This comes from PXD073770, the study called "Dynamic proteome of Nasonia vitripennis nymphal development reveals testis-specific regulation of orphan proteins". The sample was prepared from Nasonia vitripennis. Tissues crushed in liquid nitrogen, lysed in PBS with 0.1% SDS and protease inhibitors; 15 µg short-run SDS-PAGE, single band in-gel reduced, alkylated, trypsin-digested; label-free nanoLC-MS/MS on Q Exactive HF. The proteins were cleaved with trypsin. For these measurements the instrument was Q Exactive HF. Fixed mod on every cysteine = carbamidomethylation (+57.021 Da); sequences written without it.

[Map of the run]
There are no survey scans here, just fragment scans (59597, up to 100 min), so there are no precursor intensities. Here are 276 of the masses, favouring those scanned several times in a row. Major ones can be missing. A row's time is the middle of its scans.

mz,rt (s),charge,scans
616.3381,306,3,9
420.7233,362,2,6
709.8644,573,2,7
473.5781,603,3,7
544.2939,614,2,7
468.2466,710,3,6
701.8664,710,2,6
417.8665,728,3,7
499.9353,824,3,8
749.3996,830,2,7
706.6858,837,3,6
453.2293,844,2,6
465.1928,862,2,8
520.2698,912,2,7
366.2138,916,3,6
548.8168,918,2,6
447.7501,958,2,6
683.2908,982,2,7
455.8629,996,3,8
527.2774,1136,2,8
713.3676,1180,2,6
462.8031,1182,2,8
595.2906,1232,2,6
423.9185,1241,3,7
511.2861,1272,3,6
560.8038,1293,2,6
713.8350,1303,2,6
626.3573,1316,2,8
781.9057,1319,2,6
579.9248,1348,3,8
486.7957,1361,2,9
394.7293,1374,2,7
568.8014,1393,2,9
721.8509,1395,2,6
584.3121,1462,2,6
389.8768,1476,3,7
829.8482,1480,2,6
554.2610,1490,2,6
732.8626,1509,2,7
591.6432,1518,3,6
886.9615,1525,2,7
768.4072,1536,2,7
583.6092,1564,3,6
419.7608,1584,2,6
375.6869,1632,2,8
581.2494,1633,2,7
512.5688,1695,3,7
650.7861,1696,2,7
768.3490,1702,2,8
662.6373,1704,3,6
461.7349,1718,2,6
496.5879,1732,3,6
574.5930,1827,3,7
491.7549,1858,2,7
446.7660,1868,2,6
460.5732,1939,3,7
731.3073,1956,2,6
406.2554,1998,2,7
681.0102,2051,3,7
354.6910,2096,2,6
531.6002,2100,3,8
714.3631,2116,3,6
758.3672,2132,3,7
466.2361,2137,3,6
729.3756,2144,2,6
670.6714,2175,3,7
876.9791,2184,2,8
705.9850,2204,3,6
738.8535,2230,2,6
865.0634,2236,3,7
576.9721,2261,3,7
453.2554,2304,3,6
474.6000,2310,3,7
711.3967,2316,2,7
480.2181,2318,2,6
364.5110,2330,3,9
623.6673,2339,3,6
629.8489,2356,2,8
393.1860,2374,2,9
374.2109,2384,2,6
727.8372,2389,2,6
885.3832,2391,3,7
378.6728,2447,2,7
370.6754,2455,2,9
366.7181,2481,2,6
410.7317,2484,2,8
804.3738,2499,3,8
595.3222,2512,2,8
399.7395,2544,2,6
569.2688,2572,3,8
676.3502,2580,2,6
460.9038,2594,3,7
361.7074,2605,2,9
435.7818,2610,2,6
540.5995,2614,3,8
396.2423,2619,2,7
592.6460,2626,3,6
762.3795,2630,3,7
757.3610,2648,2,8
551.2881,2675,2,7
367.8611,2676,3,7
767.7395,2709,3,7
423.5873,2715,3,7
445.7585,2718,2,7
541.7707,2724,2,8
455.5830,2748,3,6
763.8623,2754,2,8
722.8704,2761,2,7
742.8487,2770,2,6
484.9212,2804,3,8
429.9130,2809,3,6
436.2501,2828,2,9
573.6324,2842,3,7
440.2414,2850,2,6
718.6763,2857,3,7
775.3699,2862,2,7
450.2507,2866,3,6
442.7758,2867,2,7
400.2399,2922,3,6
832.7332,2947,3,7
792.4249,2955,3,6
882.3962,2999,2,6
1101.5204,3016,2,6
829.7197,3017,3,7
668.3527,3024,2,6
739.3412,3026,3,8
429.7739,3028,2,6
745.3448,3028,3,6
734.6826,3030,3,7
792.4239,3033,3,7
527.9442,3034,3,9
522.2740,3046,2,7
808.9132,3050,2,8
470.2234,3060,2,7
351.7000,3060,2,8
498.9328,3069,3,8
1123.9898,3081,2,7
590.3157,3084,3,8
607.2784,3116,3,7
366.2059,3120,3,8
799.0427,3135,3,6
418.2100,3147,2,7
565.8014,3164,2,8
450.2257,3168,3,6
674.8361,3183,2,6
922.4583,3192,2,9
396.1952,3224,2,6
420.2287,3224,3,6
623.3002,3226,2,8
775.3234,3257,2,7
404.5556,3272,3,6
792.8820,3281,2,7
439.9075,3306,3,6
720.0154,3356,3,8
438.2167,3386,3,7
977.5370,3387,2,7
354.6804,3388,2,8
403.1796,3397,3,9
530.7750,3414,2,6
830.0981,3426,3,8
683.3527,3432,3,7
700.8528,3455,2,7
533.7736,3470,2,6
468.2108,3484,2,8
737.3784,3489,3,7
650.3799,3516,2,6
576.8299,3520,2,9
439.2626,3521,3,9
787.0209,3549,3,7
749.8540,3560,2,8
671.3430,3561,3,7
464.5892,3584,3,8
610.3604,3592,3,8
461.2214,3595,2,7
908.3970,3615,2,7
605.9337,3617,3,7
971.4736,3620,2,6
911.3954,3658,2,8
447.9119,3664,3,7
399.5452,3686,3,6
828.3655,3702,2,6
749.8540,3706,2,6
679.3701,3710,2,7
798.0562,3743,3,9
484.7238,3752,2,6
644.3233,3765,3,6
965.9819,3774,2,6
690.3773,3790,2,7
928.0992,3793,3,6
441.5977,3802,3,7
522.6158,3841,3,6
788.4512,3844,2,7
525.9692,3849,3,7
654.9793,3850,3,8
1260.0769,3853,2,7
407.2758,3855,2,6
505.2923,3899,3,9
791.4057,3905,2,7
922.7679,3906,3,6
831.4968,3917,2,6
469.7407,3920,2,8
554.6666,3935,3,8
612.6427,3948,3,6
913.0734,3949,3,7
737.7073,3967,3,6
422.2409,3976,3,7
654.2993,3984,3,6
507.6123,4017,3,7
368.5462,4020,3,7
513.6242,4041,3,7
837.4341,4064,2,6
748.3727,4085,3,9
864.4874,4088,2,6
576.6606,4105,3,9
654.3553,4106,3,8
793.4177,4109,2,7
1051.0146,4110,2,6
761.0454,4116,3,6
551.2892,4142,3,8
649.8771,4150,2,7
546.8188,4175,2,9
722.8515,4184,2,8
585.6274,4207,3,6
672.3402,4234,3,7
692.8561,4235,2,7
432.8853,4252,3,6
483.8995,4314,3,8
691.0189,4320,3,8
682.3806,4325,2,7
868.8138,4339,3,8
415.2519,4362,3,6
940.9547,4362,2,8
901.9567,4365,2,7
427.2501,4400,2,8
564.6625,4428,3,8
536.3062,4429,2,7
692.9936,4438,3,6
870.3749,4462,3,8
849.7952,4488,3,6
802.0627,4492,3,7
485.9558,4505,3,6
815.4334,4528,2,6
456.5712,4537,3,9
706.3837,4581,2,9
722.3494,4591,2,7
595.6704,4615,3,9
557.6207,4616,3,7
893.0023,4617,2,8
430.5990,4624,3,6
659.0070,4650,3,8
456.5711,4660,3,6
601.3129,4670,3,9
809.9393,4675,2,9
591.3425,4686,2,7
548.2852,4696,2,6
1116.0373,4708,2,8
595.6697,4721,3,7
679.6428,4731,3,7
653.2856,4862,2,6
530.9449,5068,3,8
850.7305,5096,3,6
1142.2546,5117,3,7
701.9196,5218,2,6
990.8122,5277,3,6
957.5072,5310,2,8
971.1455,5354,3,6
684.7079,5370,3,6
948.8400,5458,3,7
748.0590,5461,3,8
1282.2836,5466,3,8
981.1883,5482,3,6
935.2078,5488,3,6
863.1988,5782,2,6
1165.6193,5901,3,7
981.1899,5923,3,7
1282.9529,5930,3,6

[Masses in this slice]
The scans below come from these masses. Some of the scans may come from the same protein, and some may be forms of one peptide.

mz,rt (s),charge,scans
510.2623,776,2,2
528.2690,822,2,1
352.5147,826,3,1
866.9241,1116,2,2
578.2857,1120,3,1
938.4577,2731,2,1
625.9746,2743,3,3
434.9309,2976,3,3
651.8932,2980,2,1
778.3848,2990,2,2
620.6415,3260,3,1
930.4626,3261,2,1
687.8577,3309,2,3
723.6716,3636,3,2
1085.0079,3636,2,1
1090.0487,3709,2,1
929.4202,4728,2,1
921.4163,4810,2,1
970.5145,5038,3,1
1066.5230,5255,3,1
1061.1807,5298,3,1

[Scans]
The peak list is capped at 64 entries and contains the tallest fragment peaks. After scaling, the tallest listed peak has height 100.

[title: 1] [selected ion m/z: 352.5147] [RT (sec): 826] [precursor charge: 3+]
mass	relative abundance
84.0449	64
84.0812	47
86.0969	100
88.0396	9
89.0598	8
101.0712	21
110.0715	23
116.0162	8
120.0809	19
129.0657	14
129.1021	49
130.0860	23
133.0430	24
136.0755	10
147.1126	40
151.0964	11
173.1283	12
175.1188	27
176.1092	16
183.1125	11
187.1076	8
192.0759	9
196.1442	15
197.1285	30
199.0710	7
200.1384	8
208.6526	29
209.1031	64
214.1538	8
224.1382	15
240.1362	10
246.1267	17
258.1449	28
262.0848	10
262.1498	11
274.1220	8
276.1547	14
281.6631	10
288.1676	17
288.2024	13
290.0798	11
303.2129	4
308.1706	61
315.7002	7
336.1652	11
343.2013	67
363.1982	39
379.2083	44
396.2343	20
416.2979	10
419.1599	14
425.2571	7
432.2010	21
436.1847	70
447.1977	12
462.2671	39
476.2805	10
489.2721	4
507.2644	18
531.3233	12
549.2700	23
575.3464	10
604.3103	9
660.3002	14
Proposed peptide: AHVAQLCEK
Estimated confidence: 0.99
Other candidates: -
Peak annotations: y1 147.1126, y2 276.1547, y3 436.1847, y4 549.2700, b2 209.1031, b3 308.1706, b4 379.2083, b5 507.2644, y1-H2O 129.1021, y1-NH3 130.0860, y2-H2O 258.1449, y3-NH3 419.1599, y5-NH3 660.3002, immonium E-H2O 84.0449, immonium K-NH3 84.0812, immonium L/I 86.0969, immonium Q 101.0712, immonium H 110.0715, immonium C(cam) 133.0430

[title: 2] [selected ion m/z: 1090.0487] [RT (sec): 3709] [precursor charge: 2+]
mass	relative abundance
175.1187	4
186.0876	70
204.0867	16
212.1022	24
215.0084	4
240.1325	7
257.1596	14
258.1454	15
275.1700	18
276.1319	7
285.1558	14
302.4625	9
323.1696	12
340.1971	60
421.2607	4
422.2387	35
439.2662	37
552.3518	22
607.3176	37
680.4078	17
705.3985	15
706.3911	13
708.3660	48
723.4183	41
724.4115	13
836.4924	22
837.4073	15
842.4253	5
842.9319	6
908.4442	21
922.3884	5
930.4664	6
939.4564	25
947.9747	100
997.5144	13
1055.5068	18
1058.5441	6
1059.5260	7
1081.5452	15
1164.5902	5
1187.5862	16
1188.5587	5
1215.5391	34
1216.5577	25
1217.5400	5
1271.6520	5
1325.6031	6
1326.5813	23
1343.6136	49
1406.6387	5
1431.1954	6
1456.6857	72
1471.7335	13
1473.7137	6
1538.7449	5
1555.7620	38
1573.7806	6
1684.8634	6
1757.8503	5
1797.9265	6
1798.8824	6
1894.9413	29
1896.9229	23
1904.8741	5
Proposed peptide: ANVPNKVIQCFAETGQFQK
Estimated confidence: 0.99
Other candidates: -
Peak annotations: y2 275.1700, y3 422.2387, y5 607.3176, y6 708.3660, y7 837.4073, y8 908.4442, y9 1055.5068, y10 1215.5391, y11 1343.6136, y12 1456.6857, y13 1555.7620, y14++ 842.4253, y16 1894.9413, y16++ 947.9747, y17++ 997.5144, b2 186.0876, b3 285.1558, b7 723.4183, b8 836.4924, b11 1271.6520, b13 1471.7335, b16 1757.8503, y2-NH3 258.1454, y11-H2O 1325.6031, y11-NH3 1326.5813, y13-NH3 1538.7449, y16-NH3++ 939.4564, b7-H2O 705.3985, b7-NH3 706.3911, a3 257.1596, precursor-NH3++ 1081.5452, int PN 212.1022, int QF 276.1319, int PNK 340.1971, int VPNK 439.2662, int PNKVI 552.3518, int PNKVIQ 680.4078, y14++ M+1 842.9319

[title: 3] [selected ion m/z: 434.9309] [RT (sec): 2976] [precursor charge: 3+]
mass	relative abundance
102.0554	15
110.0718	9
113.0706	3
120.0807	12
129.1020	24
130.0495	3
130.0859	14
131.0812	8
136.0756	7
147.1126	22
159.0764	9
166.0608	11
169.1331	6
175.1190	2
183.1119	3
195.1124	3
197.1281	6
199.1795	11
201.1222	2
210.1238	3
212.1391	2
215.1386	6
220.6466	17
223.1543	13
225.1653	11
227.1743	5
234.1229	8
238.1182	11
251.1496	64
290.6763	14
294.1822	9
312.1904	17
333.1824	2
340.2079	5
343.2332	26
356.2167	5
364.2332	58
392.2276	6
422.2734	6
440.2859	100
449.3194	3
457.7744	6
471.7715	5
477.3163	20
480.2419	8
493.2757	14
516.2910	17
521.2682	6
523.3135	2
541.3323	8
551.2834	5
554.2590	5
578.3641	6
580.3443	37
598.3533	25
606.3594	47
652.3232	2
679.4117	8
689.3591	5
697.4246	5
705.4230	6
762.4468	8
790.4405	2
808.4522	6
Proposed peptide: LHIIEVGTPPVK
Estimated confidence: 0.99
Other candidates: -
Peak annotations: y1 147.1126, y3 343.2332, y4 440.2859, y4++ 220.6466, y5 541.3323, y6 598.3533, y7 697.4246, b2 251.1496, b3 364.2332, b4 477.3163, b5 606.3594, b6 705.4230, b7 762.4468, y1-H2O 129.1020, y1-NH3 130.0859, y4-H2O 422.2734, y6-H2O 580.3443, y6-H2O++ 290.6763, y7-H2O 679.4117, y7-H2O++ 340.2079, y8-H2O 808.4522, b9-H2O++ 471.7715, a2 223.1543, a4 449.3194, a5 578.3641, int GT-CO 131.0812, int GT 159.0764, int PV-CO 169.1331, int PP 195.1124, int PV 197.1281, int II-CO 199.1795, int II 227.1743, int PPV 294.1822, int IIE 356.2167, int HIIE 493.2757, immonium E 102.0554, immonium H 110.0718

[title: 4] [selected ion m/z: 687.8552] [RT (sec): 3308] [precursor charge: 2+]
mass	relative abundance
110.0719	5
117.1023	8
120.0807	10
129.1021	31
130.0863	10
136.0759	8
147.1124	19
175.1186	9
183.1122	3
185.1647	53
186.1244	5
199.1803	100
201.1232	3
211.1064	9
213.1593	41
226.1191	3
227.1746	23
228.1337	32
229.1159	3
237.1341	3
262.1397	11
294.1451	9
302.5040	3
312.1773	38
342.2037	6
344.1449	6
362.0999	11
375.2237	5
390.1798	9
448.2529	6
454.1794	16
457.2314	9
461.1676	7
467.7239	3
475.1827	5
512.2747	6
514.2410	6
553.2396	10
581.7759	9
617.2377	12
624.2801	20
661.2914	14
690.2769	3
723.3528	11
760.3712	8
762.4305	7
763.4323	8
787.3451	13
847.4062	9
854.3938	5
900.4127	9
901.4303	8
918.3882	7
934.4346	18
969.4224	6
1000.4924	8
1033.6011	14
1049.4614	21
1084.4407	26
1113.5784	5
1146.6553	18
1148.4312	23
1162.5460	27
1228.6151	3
Proposed peptide: IVLDSSVFSDHR
Estimated confidence: 0.99
Other candidates: -
Peak annotations: y1 175.1186, y2 312.1773, y4 514.2410, y6 760.3712, y7 847.4062, y8 934.4346, y8++ 467.7239, y9 1049.4614, y10 1162.5460, y10++ 581.7759, b2 213.1593, a2 185.1647, immonium H 110.0719, immonium F 120.0807
Apparently also in the isolation window: LIDDMVAYCM[Oxidation]K/2 at m/z 687.81, with y1 147.1124, b2 227.1746, y2 294.1451, b3 342.2037, y3 454.1794, b4 457.2314, y4 617.2377, y6 787.3451, y7 918.3882

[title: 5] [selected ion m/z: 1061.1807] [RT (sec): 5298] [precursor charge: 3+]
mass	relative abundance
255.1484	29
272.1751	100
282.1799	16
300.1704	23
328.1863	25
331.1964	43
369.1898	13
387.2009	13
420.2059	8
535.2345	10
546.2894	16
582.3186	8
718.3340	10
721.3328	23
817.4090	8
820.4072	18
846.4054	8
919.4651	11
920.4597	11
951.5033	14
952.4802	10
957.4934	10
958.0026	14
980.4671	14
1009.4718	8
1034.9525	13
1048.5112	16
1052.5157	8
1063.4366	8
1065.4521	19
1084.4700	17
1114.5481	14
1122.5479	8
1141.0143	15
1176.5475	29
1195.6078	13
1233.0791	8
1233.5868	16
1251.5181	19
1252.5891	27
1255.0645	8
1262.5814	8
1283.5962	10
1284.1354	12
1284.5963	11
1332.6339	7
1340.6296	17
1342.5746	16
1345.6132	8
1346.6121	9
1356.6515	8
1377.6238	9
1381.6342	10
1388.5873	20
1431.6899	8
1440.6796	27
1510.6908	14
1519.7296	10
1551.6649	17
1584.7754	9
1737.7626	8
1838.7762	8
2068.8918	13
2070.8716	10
Proposed peptide: WISLNTLALVTETSVYHWSMEGDSQPSK at M+2
Estimated confidence: 0.90
Other candidates: WISLN[Deamidated]TLALVTETSVYHWSMEGDSQPSK at M+1, probability 0.05
Either deamidation, or the instrument picked a heavier isotope.
Peak annotations for the first candidate: y3 331.1964, y5 546.2894, y7 718.3340, y10 1065.4521, y11 1251.5181, y12 1388.5873, y13 1551.6649, y15 1737.7626, y16 1838.7762, y18 2068.8918, y18++ 1034.9525, y19++ 1084.4700, y20++ 1141.0143, y21++ 1176.5475, y22++ 1233.0791, y23++ 1283.5962, y24++ 1340.6296, y26++ 1440.6796, b2 300.1704, b3 387.2009, y26-H2O++ 1431.6899, b3-H2O 369.1898, a2 272.1751, y22++ M+1 1233.5868

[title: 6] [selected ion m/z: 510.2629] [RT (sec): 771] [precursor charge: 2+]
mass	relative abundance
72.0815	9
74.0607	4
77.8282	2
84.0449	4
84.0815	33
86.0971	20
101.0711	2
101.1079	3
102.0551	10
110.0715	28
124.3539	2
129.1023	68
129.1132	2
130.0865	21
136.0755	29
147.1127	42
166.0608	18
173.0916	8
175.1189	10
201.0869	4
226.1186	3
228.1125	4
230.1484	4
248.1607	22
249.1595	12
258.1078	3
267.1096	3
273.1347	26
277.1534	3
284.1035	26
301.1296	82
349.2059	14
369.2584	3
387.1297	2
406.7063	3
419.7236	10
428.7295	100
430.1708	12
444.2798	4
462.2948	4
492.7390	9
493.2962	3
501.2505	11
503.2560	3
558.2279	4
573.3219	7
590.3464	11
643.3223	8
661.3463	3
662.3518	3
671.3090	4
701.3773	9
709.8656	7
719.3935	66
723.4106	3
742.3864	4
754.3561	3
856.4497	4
Proposed peptide: YHEQLTTK
Estimated confidence: 0.99
Other candidates: -
Peak annotations: y1 147.1127, y2 248.1607, y3 349.2059, y4 462.2948, y5 590.3464, y6 719.3935, y7 856.4497, y7++ 428.7295, b2 301.1296, b3 430.1708, b4 558.2279, b5 671.3090, y1-H2O 129.1023, y1-NH3 130.0865, y2-H2O 230.1484, y4-H2O 444.2798, y5-NH3 573.3219, y6-H2O 701.3773, y7-H2O++ 419.7236, b6-H2O 754.3561, a2 273.1347, a5 643.3223, precursor-H2O++ 501.2505, int EQ 258.1078, int HE 267.1096, immonium T 74.0607, immonium E-H2O 84.0449, immonium K-NH3 84.0815, immonium L/I 86.0971, immonium Q 101.0711, immonium K 101.1079, immonium E 102.0551, immonium H 110.0715, immonium Y 136.0755

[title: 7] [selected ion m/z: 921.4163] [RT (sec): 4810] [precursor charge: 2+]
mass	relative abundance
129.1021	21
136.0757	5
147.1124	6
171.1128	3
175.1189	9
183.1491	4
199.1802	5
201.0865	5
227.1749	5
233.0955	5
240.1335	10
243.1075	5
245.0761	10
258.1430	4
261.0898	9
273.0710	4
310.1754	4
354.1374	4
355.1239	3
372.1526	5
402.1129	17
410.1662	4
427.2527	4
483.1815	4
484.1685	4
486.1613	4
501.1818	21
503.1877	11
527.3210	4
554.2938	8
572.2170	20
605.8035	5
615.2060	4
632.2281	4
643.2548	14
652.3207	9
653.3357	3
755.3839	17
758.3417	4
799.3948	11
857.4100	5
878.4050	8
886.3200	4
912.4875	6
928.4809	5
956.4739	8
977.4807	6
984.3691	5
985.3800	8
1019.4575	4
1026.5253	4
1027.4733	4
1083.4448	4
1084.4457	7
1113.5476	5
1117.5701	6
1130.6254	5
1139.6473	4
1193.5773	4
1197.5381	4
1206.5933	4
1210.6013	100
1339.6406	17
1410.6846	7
Proposed peptide: MEGNAEPSNLFCFAVR
Estimated confidence: 0.99
Other candidates: -
Peak annotations: y1 175.1189, y5 652.3207, y6 799.3948, y8 1026.5253, y9 1113.5476, y10 1210.6013, y10++ 605.8035, y11 1339.6406, y12 1410.6846, b2 261.0898, b5 503.1877, b6 632.2281, y10-NH3 1193.5773, b5-NH3 486.1613, b6-NH3 615.2060, a2 233.0955, int AV 171.1128, int AE 201.0865, int GNA 243.1075, int EGNA 372.1526

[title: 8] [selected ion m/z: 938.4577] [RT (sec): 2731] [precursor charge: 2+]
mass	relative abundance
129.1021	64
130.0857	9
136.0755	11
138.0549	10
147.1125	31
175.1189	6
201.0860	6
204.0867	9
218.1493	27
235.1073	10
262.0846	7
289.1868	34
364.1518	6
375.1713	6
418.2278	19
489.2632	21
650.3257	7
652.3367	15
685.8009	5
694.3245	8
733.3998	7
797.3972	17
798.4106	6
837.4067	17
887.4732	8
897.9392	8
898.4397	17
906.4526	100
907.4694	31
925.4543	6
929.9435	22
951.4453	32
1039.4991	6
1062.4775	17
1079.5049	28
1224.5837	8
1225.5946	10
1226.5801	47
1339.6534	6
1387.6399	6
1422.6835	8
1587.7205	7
Proposed peptide: KFNM[Oxidation]LFQNGQYAEAAK
Estimated confidence: 0.99
Other candidates: -
Peak annotations: y1 147.1125, y2 218.1493, y3 289.1868, y4 418.2278, y5 489.2632, y6 652.3367, y8 837.4067, y9 951.4453, y10 1079.5049, y11 1226.5801, y12 1339.6534, b5 650.3257, b6 797.3972, b7 925.4543, b8 1039.4991, b10 1224.5837, b11 1387.6399, b11++ 694.3245, b13 1587.7205, y1-H2O 129.1021, y1-NH3 130.0857, y10-NH3 1062.4775, b6-CH4SO 733.3998, b11-NH3++ 685.8009, precursor-CH4SO++ 906.4526, precursor-NH3++ 929.9435, int AE 201.0860, int YA 235.1073, int NM[Oxidation] 262.0846, int YAE 364.1518, int NM[Oxidation]L 375.1713, immonium Y 136.0755, b10 M+1 1225.5946

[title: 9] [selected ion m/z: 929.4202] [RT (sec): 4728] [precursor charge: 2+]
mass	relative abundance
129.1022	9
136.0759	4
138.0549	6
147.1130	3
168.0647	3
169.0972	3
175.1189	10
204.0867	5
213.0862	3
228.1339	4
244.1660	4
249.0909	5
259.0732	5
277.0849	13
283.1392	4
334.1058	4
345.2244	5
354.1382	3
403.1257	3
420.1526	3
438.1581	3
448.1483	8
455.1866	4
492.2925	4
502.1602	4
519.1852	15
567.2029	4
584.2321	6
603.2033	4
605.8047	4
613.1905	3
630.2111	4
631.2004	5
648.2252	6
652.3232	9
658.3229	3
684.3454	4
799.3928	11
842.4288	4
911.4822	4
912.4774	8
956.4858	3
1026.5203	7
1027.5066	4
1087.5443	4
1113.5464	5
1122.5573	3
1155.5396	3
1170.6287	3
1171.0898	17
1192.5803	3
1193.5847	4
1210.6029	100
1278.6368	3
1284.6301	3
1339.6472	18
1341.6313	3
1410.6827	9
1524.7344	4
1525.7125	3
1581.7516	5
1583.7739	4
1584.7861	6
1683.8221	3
Against scan 7, this peptide measures about 16.01 Da heavier. Shared peaks include that scan's y5, y6, y8, y9, y10, y10++, y11 and y12. Shifted by that mass: that scan's b5 to 519.1852, b6 to 648.2252.
Proposed peptide: M[Oxidation]EGNAEPSNLFCFAVR
Estimated confidence: 0.99
Other candidates: -
Peak annotations: y1 175.1189, y3 345.2244, y4 492.2925, y5 652.3232, y6 799.3928, y7 912.4774, y8 1026.5203, y9 1113.5464, y10 1210.6029, y10++ 605.8047, y11 1339.6472, y12 1410.6827, y13 1524.7344, y14 1581.7516, b2 277.0849, b3 334.1058, b4 448.1483, b5 519.1852, b6 648.2252, y10-H2O 1192.5803, y10-NH3 1193.5847, b2-CH4SO 213.0862, b2-H2O 259.0732, b5-CH4SO 455.1866, b5-NH3 502.1602, b6-CH4SO 584.2321, b6-H2O 630.2111, b6-NH3 631.2004, a2 249.0909, a4 420.1526, int NL 228.1339

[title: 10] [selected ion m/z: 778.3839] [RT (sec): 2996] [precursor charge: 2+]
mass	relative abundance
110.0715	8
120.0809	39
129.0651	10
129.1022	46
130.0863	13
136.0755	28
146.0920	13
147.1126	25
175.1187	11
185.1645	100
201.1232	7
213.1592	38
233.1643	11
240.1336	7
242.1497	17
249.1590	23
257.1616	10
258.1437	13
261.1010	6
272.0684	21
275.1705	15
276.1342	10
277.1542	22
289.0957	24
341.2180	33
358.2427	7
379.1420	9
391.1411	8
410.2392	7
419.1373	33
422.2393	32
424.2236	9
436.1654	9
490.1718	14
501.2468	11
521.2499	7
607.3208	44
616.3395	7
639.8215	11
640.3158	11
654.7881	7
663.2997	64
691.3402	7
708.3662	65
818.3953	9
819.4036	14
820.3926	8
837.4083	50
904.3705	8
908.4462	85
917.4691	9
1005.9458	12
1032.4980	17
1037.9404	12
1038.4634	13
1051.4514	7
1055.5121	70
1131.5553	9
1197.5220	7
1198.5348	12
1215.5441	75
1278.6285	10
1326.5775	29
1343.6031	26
Relative to scan 2, this peptide measures about 623.33 Da lighter. The peaks in common include that scan's y3, y5, y6, y7, y8, y9, y10 and y11. Moved by the same mass: scan 2's b8 to 213.1592 (b2 here).
Proposed peptide: VIQCFAETGQFQK
Estimated confidence: 0.99
Other candidates: -
Peak annotations: y1 147.1126, y2 275.1705, y3 422.2393, y5 607.3208, y6 708.3662, y7 837.4083, y8 908.4462, y9 1055.5121, y10 1215.5441, y11 1343.6031, b2 213.1592, b3 341.2180, b4 501.2468, y1-H2O 129.1022, y1-NH3 130.0863, y2-H2O 257.1616, y2-NH3 258.1437, y6-NH3 691.3402, y7-H2O 819.4036, y11-NH3 1326.5775, y11-H2O++ 663.2997, a2 185.1645, int IQ 242.1497, int QC-CO 261.1010, int QF 276.1342, int QC 289.0957, int CFA 379.1420, int QCF 436.1654, immonium F 120.0809
Apparently also in the isolation window: IYFVDVSDERSPK/2 at m/z 777.89, with b2 277.1542, b3 424.2236, y5 616.3395, y7 818.3953, y8 917.4691, y9 1032.4980, y10 1131.5553, y11 1278.6285

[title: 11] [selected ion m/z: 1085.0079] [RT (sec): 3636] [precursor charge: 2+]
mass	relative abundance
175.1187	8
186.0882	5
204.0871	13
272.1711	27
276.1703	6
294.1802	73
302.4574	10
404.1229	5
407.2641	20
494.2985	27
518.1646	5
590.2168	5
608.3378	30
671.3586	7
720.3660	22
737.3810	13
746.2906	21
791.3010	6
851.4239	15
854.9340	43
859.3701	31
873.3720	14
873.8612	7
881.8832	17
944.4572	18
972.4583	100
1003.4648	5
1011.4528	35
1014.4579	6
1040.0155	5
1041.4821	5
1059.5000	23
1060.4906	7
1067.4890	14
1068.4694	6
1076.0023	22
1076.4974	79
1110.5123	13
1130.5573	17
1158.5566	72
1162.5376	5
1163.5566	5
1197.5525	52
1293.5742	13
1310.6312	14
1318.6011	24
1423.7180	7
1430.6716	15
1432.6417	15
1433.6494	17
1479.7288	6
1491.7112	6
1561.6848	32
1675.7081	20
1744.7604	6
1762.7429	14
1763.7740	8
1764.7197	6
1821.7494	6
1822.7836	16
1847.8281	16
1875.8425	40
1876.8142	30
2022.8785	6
Proposed peptide: GQCDRELISVCNENSLFK
Estimated confidence: 0.99
Other candidates: -
Peak annotations: y2 294.1802, y3 407.2641, y4 494.2985, y5 608.3378, y6 737.3810, y7 851.4239, y8 1011.4528, y9 1110.5123, y10 1197.5525, y11 1310.6312, y12 1423.7180, y14++ 854.9340, b2 186.0882, b6 746.2906, b7 859.3701, b8 972.4583, b9 1059.5000, b10 1158.5566, b11 1318.6011, b12 1432.6417, b13 1561.6848, b14 1675.7081, b15 1762.7429, b15++ 881.8832, b16 1875.8425, b17 2022.8785, y2-H2O 276.1703, y6-NH3 720.3660, b9-H2O 1041.4821, b15-H2O 1744.7604, b15-NH3++ 873.3720, a8 944.4572, a10 1130.5573, a16 1847.8281, precursor-H2O++ 1076.0023, precursor-NH3++ 1076.4974, int QCD 404.1229, int CNEN 518.1646, b12 M+1 1433.6494

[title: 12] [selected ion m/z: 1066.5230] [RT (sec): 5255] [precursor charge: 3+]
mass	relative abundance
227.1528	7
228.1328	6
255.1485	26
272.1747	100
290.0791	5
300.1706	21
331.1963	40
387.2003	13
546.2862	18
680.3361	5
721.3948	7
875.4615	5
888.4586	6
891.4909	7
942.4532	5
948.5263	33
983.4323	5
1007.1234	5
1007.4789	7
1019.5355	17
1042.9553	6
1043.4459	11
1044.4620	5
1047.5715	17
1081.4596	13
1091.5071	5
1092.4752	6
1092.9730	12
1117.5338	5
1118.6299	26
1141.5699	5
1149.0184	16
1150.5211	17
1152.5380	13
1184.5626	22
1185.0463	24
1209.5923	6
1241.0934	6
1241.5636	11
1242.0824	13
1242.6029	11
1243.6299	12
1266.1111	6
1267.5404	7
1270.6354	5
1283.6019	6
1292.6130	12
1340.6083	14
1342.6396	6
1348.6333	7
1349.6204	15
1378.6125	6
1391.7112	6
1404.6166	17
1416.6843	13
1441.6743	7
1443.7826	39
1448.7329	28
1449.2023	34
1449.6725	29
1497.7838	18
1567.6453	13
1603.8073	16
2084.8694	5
Proposed peptide: WISLNTLALVTETSVYHWSM[Oxidation]EGDSQPSK at M+2
Estimated confidence: 0.85
Other candidates: something unlisted, probability 0.15
Peak annotations: y3 331.1963, y5 546.2862, y10 1081.4596, y11 1267.5404, y13 1567.6453, y18 2084.8694, y18++ 1042.9553, y19++ 1092.4752, y20++ 1149.0184, y21++ 1184.5626, y22++ 1241.0934, y24++ 1348.6333, b2 300.1706, b3 387.2003, y17-H2O++ 983.4323, y21-CH4SO++ 1152.5380, a2 272.1747, y19++ M+1 1092.9730

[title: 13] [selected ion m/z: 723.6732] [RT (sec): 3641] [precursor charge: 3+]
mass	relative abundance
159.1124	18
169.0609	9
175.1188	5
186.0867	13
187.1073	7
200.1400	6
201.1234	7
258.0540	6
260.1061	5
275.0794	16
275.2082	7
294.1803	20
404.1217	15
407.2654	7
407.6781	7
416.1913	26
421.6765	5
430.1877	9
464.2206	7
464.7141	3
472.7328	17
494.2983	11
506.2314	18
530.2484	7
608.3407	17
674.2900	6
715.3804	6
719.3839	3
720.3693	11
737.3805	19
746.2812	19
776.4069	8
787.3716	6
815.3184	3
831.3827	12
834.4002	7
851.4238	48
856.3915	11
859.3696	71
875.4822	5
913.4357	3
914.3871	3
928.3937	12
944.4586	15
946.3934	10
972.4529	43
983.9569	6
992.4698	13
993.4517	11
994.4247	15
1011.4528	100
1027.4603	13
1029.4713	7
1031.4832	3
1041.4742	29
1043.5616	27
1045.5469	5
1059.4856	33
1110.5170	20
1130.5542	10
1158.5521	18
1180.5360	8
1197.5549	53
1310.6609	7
Same neutral mass as scan 11, in a different charge state and at about the same time. Recurring here: that scan's y3, y4, y5, y6, y7, y8, y9 and y10.
Proposed peptide: GQCDRELISVCNENSLFK
Estimated confidence: 0.99
Other candidates: -
Peak annotations: y2 294.1803, y3 407.2654, y4 494.2983, y5 608.3407, y6 737.3805, y7 851.4238, y8 1011.4528, y8++ 506.2314, y9 1110.5170, y10 1197.5549, y16++ 992.4698, b2 186.0867, b6 746.2812, b7 859.3696, b7++ 430.1877, b8 972.4529, b9 1059.4856, b9++ 530.2484, b10 1158.5521, y7-NH3 834.4002, y8-H2O 993.4517, y8-NH3 994.4247, y10-NH3 1180.5360, y16-NH3++ 983.9569, b2-NH3 169.0609, b7-NH3++ 421.6765, b9-H2O 1041.4742, a8 944.4586, a10 1130.5542, int SV-CO 159.1124, int SV 187.1073, int IS 201.1234, int VC 260.1061, int CN 275.0794, int QCD 404.1217

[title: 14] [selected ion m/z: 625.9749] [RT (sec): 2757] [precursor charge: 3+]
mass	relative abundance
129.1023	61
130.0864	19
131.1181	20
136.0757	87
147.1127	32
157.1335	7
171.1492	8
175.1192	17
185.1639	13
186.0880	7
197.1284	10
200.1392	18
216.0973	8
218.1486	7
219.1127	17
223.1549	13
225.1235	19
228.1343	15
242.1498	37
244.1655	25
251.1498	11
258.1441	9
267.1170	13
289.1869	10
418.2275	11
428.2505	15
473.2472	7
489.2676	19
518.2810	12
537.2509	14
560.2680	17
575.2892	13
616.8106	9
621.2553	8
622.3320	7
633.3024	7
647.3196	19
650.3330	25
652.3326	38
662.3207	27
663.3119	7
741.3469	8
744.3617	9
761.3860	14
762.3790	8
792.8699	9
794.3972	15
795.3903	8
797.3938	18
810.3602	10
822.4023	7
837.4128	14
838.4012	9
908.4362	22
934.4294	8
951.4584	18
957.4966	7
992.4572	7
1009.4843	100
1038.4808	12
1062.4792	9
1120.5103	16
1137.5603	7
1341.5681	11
The same neutral mass as scan 8, in a different charge state and at about the same time. The peaks in common include scan 8's y1, y2, y3, y4, y5, y6, y8 and y9.
Proposed peptide: KFNM[Oxidation]LFQNGQYAEAAK
Estimated confidence: 0.99
Other candidates: -
Peak annotations: y1 147.1127, y2 218.1486, y3 289.1869, y4 418.2275, y5 489.2676, y6 652.3326, y8 837.4128, y9 951.4584, b4 537.2509, b5 650.3330, b6 797.3938, y1-H2O 129.1023, y1-NH3 130.0864, y2-H2O 200.1392, y7-H2O 762.3790, y9-NH3 934.4294, y10-NH3 1062.4792, b4-CH4SO 473.2472, b5-NH3 633.3024, b7-NH3 908.4362, immonium Y 136.0757

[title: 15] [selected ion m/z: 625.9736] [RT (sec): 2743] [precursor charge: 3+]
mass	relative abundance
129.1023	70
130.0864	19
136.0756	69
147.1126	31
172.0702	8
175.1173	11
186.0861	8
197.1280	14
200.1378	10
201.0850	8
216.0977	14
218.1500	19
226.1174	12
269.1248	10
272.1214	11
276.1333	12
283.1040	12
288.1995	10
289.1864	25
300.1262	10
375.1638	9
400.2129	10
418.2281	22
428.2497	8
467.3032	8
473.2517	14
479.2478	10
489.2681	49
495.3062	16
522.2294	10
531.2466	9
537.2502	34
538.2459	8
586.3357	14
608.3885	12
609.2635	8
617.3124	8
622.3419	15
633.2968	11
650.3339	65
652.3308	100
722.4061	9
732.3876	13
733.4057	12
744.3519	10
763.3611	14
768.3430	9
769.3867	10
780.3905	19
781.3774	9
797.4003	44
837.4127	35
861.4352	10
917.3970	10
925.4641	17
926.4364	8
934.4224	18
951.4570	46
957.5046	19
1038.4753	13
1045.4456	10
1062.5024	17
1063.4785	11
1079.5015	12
Same neutral mass as scan 8, in a different charge state and at about the same time. Recurring here: that scan's y2, y3, y4, y5, y6, y8, y9 and y10.
Proposed peptide: KFNM[Oxidation]LFQNGQYAEAAK
Estimated confidence: 0.99
Other candidates: -
Peak annotations: y1 147.1126, y2 218.1500, y3 289.1864, y4 418.2281, y5 489.2681, y6 652.3308, y7 780.3905, y8 837.4127, y9 951.4570, y10 1079.5015, b4 537.2502, b4++ 269.1248, b5 650.3339, b6 797.4003, b7 925.4641, y1-H2O 129.1023, y1-NH3 130.0864, y2-H2O 200.1378, y4-H2O 400.2129, y7-NH3 763.3611, y9-NH3 934.4224, y10-NH3 1062.5024, y10-H2O++ 531.2466, b4-CH4SO 473.2517, b5-CH4SO 586.3357, b5-NH3 633.2968, b6-CH4SO 733.4057, a5 622.3419, int NG 172.0702, int GQ 186.0861, int AE 201.0850, int FQ 276.1333, immonium Y 136.0756

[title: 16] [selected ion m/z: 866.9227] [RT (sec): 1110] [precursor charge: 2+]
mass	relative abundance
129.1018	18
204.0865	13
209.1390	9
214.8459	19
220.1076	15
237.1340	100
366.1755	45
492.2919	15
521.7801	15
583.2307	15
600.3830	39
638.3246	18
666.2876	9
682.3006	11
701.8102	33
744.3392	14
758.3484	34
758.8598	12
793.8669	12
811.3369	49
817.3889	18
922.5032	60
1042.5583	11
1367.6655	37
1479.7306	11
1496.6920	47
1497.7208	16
Proposed peptide: VHEGCVEPATHNALAK
Estimated confidence: 0.99
Other candidates: -
Peak annotations: y9 922.5032, y13 1367.6655, y14 1496.6920, y15++ 817.3889, b2 237.1340, b3 366.1755, b5 583.2307, b6 682.3006, b7 811.3369, b12++ 666.2876, b13++ 701.8102, b14++ 758.3484, b15++ 793.8669, y1-H2O 129.1018, a2 209.1390

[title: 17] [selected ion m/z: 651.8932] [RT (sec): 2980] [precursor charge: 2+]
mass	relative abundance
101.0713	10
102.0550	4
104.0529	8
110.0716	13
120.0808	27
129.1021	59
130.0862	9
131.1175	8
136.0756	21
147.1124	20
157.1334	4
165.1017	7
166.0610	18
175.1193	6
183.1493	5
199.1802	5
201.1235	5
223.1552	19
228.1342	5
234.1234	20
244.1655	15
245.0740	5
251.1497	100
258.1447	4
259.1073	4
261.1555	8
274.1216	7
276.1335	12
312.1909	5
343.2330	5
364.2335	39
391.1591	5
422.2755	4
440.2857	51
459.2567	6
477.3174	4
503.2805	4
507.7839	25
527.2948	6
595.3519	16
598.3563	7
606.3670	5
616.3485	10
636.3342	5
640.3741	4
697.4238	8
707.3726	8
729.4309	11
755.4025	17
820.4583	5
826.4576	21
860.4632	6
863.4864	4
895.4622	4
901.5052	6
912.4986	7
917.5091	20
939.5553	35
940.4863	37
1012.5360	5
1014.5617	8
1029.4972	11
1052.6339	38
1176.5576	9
Same neutral mass as scan 3, at another charge and at about the same time. Shared peaks include scan 3's b2, b3, b4, y1, y3, y4, y6 and y7.
Proposed peptide: LHIIEVGTPPVK
Estimated confidence: 0.99
Other candidates: -
Peak annotations: y1 147.1124, y3 343.2330, y4 440.2857, y6 598.3563, y7 697.4238, y8 826.4576, y9 939.5553, y10 1052.6339, y11++ 595.3519, b2 251.1497, b3 364.2335, b4 477.3174, y1-H2O 129.1021, y1-NH3 130.0862, y4-H2O 422.2755, a2 223.1552, int VGT 258.1447, immonium E 102.0550, immonium H 110.0716
Apparently also in the isolation window: LRQEIDANPPLAGAYTPK/3 at m/z 652.02, with y2 244.1655, b4 527.2948, y6 636.3342, b5 640.3741, y7 707.3726, b6 755.4025, y8 820.4583, y9 917.5091, b8 940.4863, y10 1014.5617

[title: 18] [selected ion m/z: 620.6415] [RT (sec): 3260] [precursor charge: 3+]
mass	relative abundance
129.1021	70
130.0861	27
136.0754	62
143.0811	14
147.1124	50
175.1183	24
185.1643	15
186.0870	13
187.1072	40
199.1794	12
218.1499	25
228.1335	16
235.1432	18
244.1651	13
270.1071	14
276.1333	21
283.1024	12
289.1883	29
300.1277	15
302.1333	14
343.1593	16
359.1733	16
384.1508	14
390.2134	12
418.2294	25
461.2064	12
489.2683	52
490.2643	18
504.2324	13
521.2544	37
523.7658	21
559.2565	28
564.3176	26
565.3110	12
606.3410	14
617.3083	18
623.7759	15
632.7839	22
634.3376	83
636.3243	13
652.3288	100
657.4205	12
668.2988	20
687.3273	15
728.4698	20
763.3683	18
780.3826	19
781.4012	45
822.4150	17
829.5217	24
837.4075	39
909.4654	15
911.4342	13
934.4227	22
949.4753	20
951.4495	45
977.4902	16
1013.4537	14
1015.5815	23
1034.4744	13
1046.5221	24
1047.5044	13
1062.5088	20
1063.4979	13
Compared with scan 15, the neutral mass is about 16.00 Da lighter. Recurring here: scan 15's y2, y3, y4, y5, y6, y7, y8 and y9. Moved by the same mass: scan 15's b4 to 521.2544, b5 to 634.3376, b6 to 781.4012, b7 to 909.4654.
Proposed peptide: KFNMLFQNGQYAEAAK
Estimated confidence: 0.99
Other candidates: -
Peak annotations: y1 147.1124, y2 218.1499, y3 289.1883, y4 418.2294, y5 489.2683, y6 652.3288, y7 780.3826, y8 837.4075, y9 951.4495, b3 390.2134, b4 521.2544, b5 634.3376, b6 781.4012, b7 909.4654, y1-H2O 129.1021, y1-NH3 130.0861, y7-NH3 763.3683, y9-NH3 934.4227, b4-NH3 504.2324, b5-NH3 617.3083, b9-H2O 1062.5088, b9-NH3 1063.4979, a5 606.3410, int AA 143.0811, int GQ 186.0870, int FQ 276.1333, int QNG 300.1277, int AEAA 343.1593, int NML 359.1733, immonium Y 136.0754

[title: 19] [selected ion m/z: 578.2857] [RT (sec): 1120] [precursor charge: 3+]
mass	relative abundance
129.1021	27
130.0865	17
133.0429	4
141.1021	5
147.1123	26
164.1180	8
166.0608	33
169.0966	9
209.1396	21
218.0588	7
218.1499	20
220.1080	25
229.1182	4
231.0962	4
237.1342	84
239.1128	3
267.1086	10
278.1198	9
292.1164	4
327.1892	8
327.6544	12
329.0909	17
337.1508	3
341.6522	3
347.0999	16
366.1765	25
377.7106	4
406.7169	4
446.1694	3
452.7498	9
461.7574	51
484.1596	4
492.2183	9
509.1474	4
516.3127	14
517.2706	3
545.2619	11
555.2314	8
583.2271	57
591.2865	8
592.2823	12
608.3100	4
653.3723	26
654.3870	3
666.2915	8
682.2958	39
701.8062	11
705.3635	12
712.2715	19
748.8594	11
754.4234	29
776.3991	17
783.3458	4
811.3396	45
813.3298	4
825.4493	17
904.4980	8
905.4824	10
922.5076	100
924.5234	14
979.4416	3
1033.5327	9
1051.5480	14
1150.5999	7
Same neutral mass as scan 16, in a different charge state and at about the same time. Recurring here: that scan's b2, b3, b5, b6, b7, b12++, b13++ and y9.
Proposed peptide: VHEGCVEPATHNALAK
Estimated confidence: 0.99
Other candidates: -
Peak annotations: y1 147.1123, y2 218.1499, y5 516.3127, y6 653.3723, y6++ 327.1892, y7 754.4234, y7++ 377.7106, y8 825.4493, y9 922.5076, y9++ 461.7574, y10 1051.5480, y14++ 748.8594, y15+++ 545.2619, b2 237.1342, b3 366.1765, b5 583.2271, b5++ 292.1164, b6 682.2958, b6++ 341.6522, b7 811.3396, b12++ 666.2915, b13++ 701.8062, y1-H2O 129.1021, y1-NH3 130.0865, y9-H2O 904.4980, y9-NH3 905.4824, y9-H2O++ 452.7498, y10-H2O 1033.5327, y10-H2O++ 517.2706, a2 209.1396, a5 555.2314, a7 783.3458, int PA-CO 141.1021, int PA 169.0966, int GC 218.0588, int VE 229.1182, int TH 239.1128, int HE 267.1086, int EGC-H2O 329.0909, int EGC 347.0999, int EGCV 446.1694, int HEGC 484.1596, int PATHNA 592.2823, immonium C(cam) 133.0429

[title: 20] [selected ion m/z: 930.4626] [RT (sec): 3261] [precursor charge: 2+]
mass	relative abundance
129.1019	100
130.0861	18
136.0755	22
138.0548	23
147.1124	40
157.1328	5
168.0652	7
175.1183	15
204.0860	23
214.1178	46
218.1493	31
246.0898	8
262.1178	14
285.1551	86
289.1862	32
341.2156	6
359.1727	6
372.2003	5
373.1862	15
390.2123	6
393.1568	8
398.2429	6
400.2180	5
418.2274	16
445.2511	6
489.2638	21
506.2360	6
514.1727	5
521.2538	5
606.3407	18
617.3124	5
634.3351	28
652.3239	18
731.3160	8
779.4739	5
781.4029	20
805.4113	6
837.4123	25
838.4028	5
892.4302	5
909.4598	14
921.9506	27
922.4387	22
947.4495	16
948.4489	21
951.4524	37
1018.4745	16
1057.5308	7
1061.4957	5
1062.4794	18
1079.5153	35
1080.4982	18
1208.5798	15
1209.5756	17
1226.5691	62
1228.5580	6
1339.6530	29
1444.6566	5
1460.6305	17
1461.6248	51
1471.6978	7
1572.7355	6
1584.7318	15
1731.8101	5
Same neutral mass as scan 18, in a different charge state and at about the same time. Shared peaks include that scan's y1, y2, y3, y4, y5, y6, y8 and y9.
Proposed peptide: KFNMLFQNGQYAEAAK
Estimated confidence: 0.99
Other candidates: -
Peak annotations: y1 147.1124, y2 218.1493, y3 289.1862, y4 418.2274, y5 489.2638, y6 652.3239, y8 837.4123, y9 951.4524, y10 1079.5153, y11 1226.5691, y12 1339.6530, y14 1584.7318, y15 1731.8101, b3 390.2123, b4 521.2538, b5 634.3351, b6 781.4029, b7 909.4598, b10 1208.5798, y1-H2O 129.1019, y1-NH3 130.0861, y4-H2O 400.2180, y10-H2O 1061.4957, y10-NH3 1062.4794, b3-H2O 372.2003, b3-NH3 373.1862, b5-NH3 617.3124, b7-NH3 892.4302, a5 606.3407, precursor-NH3++ 921.9506, int NM 246.0898, int FN 262.1178, int NML 359.1727, int FNM 393.1568, immonium Y 136.0755, b10 M+1 1209.5756

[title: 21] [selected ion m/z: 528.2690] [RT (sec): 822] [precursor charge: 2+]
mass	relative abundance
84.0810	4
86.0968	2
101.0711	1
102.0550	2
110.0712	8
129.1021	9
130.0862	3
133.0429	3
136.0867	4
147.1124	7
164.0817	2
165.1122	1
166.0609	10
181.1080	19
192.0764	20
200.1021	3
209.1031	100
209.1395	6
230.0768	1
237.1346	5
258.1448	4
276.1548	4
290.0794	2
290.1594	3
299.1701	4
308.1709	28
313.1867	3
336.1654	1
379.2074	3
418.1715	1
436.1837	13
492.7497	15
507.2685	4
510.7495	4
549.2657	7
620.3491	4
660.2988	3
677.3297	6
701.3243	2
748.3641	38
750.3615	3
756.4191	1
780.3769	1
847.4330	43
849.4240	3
Same neutral mass as scan 1, in a different charge state and at about the same time. Shared peaks include that scan's b2, b3, b4, b5, y1, y2, y3 and y4.
Proposed peptide: AHVAQLCEK
Estimated confidence: 0.99
Other candidates: -
Peak annotations: y1 147.1124, y2 276.1548, y3 436.1837, y4 549.2657, y5 677.3297, y6 748.3641, y7 847.4330, y8++ 492.7497, b2 209.1031, b3 308.1709, b4 379.2074, b5 507.2685, b6 620.3491, b7 780.3769, y1-H2O 129.1021, y1-NH3 130.0862, y2-H2O 258.1448, y3-H2O 418.1715, y5-NH3 660.2988, b3-H2O 290.1594, a2 181.1080, int AQ 200.1021, int HV-CO 209.1395, int HV 237.1346, int CE 290.0794, int VAQ 299.1701, int AQL 313.1867, immonium K-NH3 84.0810, immonium L/I 86.0968, immonium Q 101.0711, immonium E 102.0550, immonium H 110.0712, immonium C(cam) 133.0429

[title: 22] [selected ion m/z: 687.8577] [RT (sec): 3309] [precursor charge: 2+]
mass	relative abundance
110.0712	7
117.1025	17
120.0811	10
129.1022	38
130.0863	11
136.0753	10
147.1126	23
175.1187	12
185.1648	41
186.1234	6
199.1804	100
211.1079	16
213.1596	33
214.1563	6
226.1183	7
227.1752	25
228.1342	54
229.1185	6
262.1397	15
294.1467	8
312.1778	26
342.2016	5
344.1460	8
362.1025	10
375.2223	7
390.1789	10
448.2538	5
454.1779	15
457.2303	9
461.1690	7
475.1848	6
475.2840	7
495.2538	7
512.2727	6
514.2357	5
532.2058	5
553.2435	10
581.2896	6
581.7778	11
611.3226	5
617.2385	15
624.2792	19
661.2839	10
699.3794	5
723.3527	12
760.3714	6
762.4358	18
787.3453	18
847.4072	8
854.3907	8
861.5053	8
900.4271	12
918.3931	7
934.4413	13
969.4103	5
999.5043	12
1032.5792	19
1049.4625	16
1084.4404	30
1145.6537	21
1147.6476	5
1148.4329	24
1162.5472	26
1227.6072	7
The same precursor as scan 4 and at about the same time. The peaks in common include scan 4's y2, y4, y6, y7, y8, y9, y10 and y10++.
Proposed peptide: IVLDSSVFSDHR
Estimated confidence: 0.99
Other candidates: -
Peak annotations: y1 175.1187, y2 312.1778, y4 514.2357, y6 760.3714, y7 847.4072, y8 934.4413, y9 1049.4625, y10 1162.5472, y10++ 581.7778, b2 213.1596, a2 185.1648, immonium H 110.0712, immonium F 120.0811
Apparently also in the isolation window: LIDDMVAYCM[Oxidation]K/2 at m/z 687.81, with y1 147.1126, b2 227.1752, y2 294.1467, b3 342.2016, y3 454.1779, b4 457.2303, y4 617.2385, y6 787.3453, y7 918.3931

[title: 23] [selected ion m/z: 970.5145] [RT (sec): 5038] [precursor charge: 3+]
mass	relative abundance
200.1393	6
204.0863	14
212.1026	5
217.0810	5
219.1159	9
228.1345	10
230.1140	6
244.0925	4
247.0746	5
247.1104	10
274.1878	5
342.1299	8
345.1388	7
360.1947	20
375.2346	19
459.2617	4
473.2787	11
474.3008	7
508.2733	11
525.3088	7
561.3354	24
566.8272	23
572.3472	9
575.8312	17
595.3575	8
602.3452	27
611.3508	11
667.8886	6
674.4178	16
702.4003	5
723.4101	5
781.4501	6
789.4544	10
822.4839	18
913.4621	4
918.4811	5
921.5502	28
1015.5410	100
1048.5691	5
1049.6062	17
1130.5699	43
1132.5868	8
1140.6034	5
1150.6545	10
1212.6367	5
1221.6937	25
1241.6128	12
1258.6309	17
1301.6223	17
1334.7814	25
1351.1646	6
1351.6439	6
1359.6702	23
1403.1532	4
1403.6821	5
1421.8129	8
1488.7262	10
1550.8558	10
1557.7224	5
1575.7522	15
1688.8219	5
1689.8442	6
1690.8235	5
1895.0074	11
Proposed peptide: RPLIDQVVQTALSETQDPEDISVTVR
Estimated confidence: 0.99
Other candidates: -
Peak annotations: y2 274.1878, y3 375.2346, y4 474.3008, y5 561.3354, y6 674.4178, y7 789.4544, y8 918.4811, y9 1015.5410, y9++ 508.2733, y10 1130.5699, y11 1258.6309, y12 1359.6702, y13 1488.7262, y14 1575.7522, y15 1688.8219, b5 595.3575, b6 723.4101, b7 822.4839, b8 921.5502, b9 1049.6062, b9++ 525.3088, b10 1150.6545, b10++ 575.8312, b11 1221.6937, b11++ 611.3508, b12 1334.7814, b12++ 667.8886, b13 1421.8129, b14 1550.8558, b17 1895.0074, y11-NH3 1241.6128, y14-H2O 1557.7224, b10-H2O++ 566.8272, b11-H2O++ 602.3452, b13-H2O++ 702.4003, int QV-CO 200.1393, int QT-H2O 212.1026, int SE 217.0810, int QV 228.1345, int QT 230.1140, int DQ 244.0925, int DPE 342.1299, int TQD 345.1388

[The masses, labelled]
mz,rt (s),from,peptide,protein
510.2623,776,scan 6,YHEQLTTK,Clathrin heavy chain (A0A7M7LK07)
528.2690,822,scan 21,AHVAQLCEK,Clathrin heavy chain (A0A7M7LK07)
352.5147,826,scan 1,AHVAQLCEK,Clathrin heavy chain (A0A7M7LK07)
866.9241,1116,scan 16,VHEGCVEPATHNALAK,Clathrin heavy chain (A0A7M7LK07)
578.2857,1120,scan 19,VHEGCVEPATHNALAK,Clathrin heavy chain (A0A7M7LK07)
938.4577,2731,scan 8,KFNM[Oxidation]LFQNGQYAEAAK,Clathrin heavy chain (A0A7M7LK07)
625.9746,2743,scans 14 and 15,KFNM[Oxidation]LFQNGQYAEAAK,Clathrin heavy chain (A0A7M7LK07)
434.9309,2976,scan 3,LHIIEVGTPPVK,Clathrin heavy chain (A0A7M7LK07)
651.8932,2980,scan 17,LHIIEVGTPPVK,Clathrin heavy chain (A0A7M7LK07)
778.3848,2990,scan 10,VIQCFAETGQFQK,Clathrin heavy chain (A0A7M7LK07)
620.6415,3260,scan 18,KFNMLFQNGQYAEAAK,Clathrin heavy chain (A0A7M7LK07)
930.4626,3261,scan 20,KFNMLFQNGQYAEAAK,Clathrin heavy chain (A0A7M7LK07)
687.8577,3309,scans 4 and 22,IVLDSSVFSDHR,Clathrin heavy chain (A0A7M7LK07)
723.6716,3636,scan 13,GQCDRELISVCNENSLFK,Clathrin heavy chain (A0A7M7LK07)
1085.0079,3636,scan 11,GQCDRELISVCNENSLFK,Clathrin heavy chain (A0A7M7LK07)
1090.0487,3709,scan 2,ANVPNKVIQCFAETGQFQK,Clathrin heavy chain (A0A7M7LK07)
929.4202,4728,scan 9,M[Oxidation]EGNAEPSNLFCFAVR,Clathrin heavy chain (A0A7M7LK07)
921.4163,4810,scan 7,MEGNAEPSNLFCFAVR,Clathrin heavy chain (A0A7M7LK07)
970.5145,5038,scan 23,RPLIDQVVQTALSETQDPEDISVTVR,Clathrin heavy chain (A0A7M7LK07)
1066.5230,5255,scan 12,WISLNTLALVTETSVYHWSM[Oxidation]EGDSQPSK at M+2,Clathrin heavy chain (A0A7M7LK07)
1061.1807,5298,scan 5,WISLNTLALVTETSVYHWSMEGDSQPSK at M+2,Clathrin heavy chain (A0A7M7LK07)

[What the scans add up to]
- Scans 1, 2, 3, 4, 5, 6, 7, 8, 9, 10, 11, 12, 13, 14, 15, 16, 17, 18, 19, 20, 21, 22 and 23: 12 peptides of Clathrin heavy chain (100114717, A0A7M7LK07). These scans cover residues 113-140, 206-221, 228-239, 367-382, 482-500, 611-619, 689-696, 866-881, 924-941, 968-993 and 1011-1022 of its 1680 residues.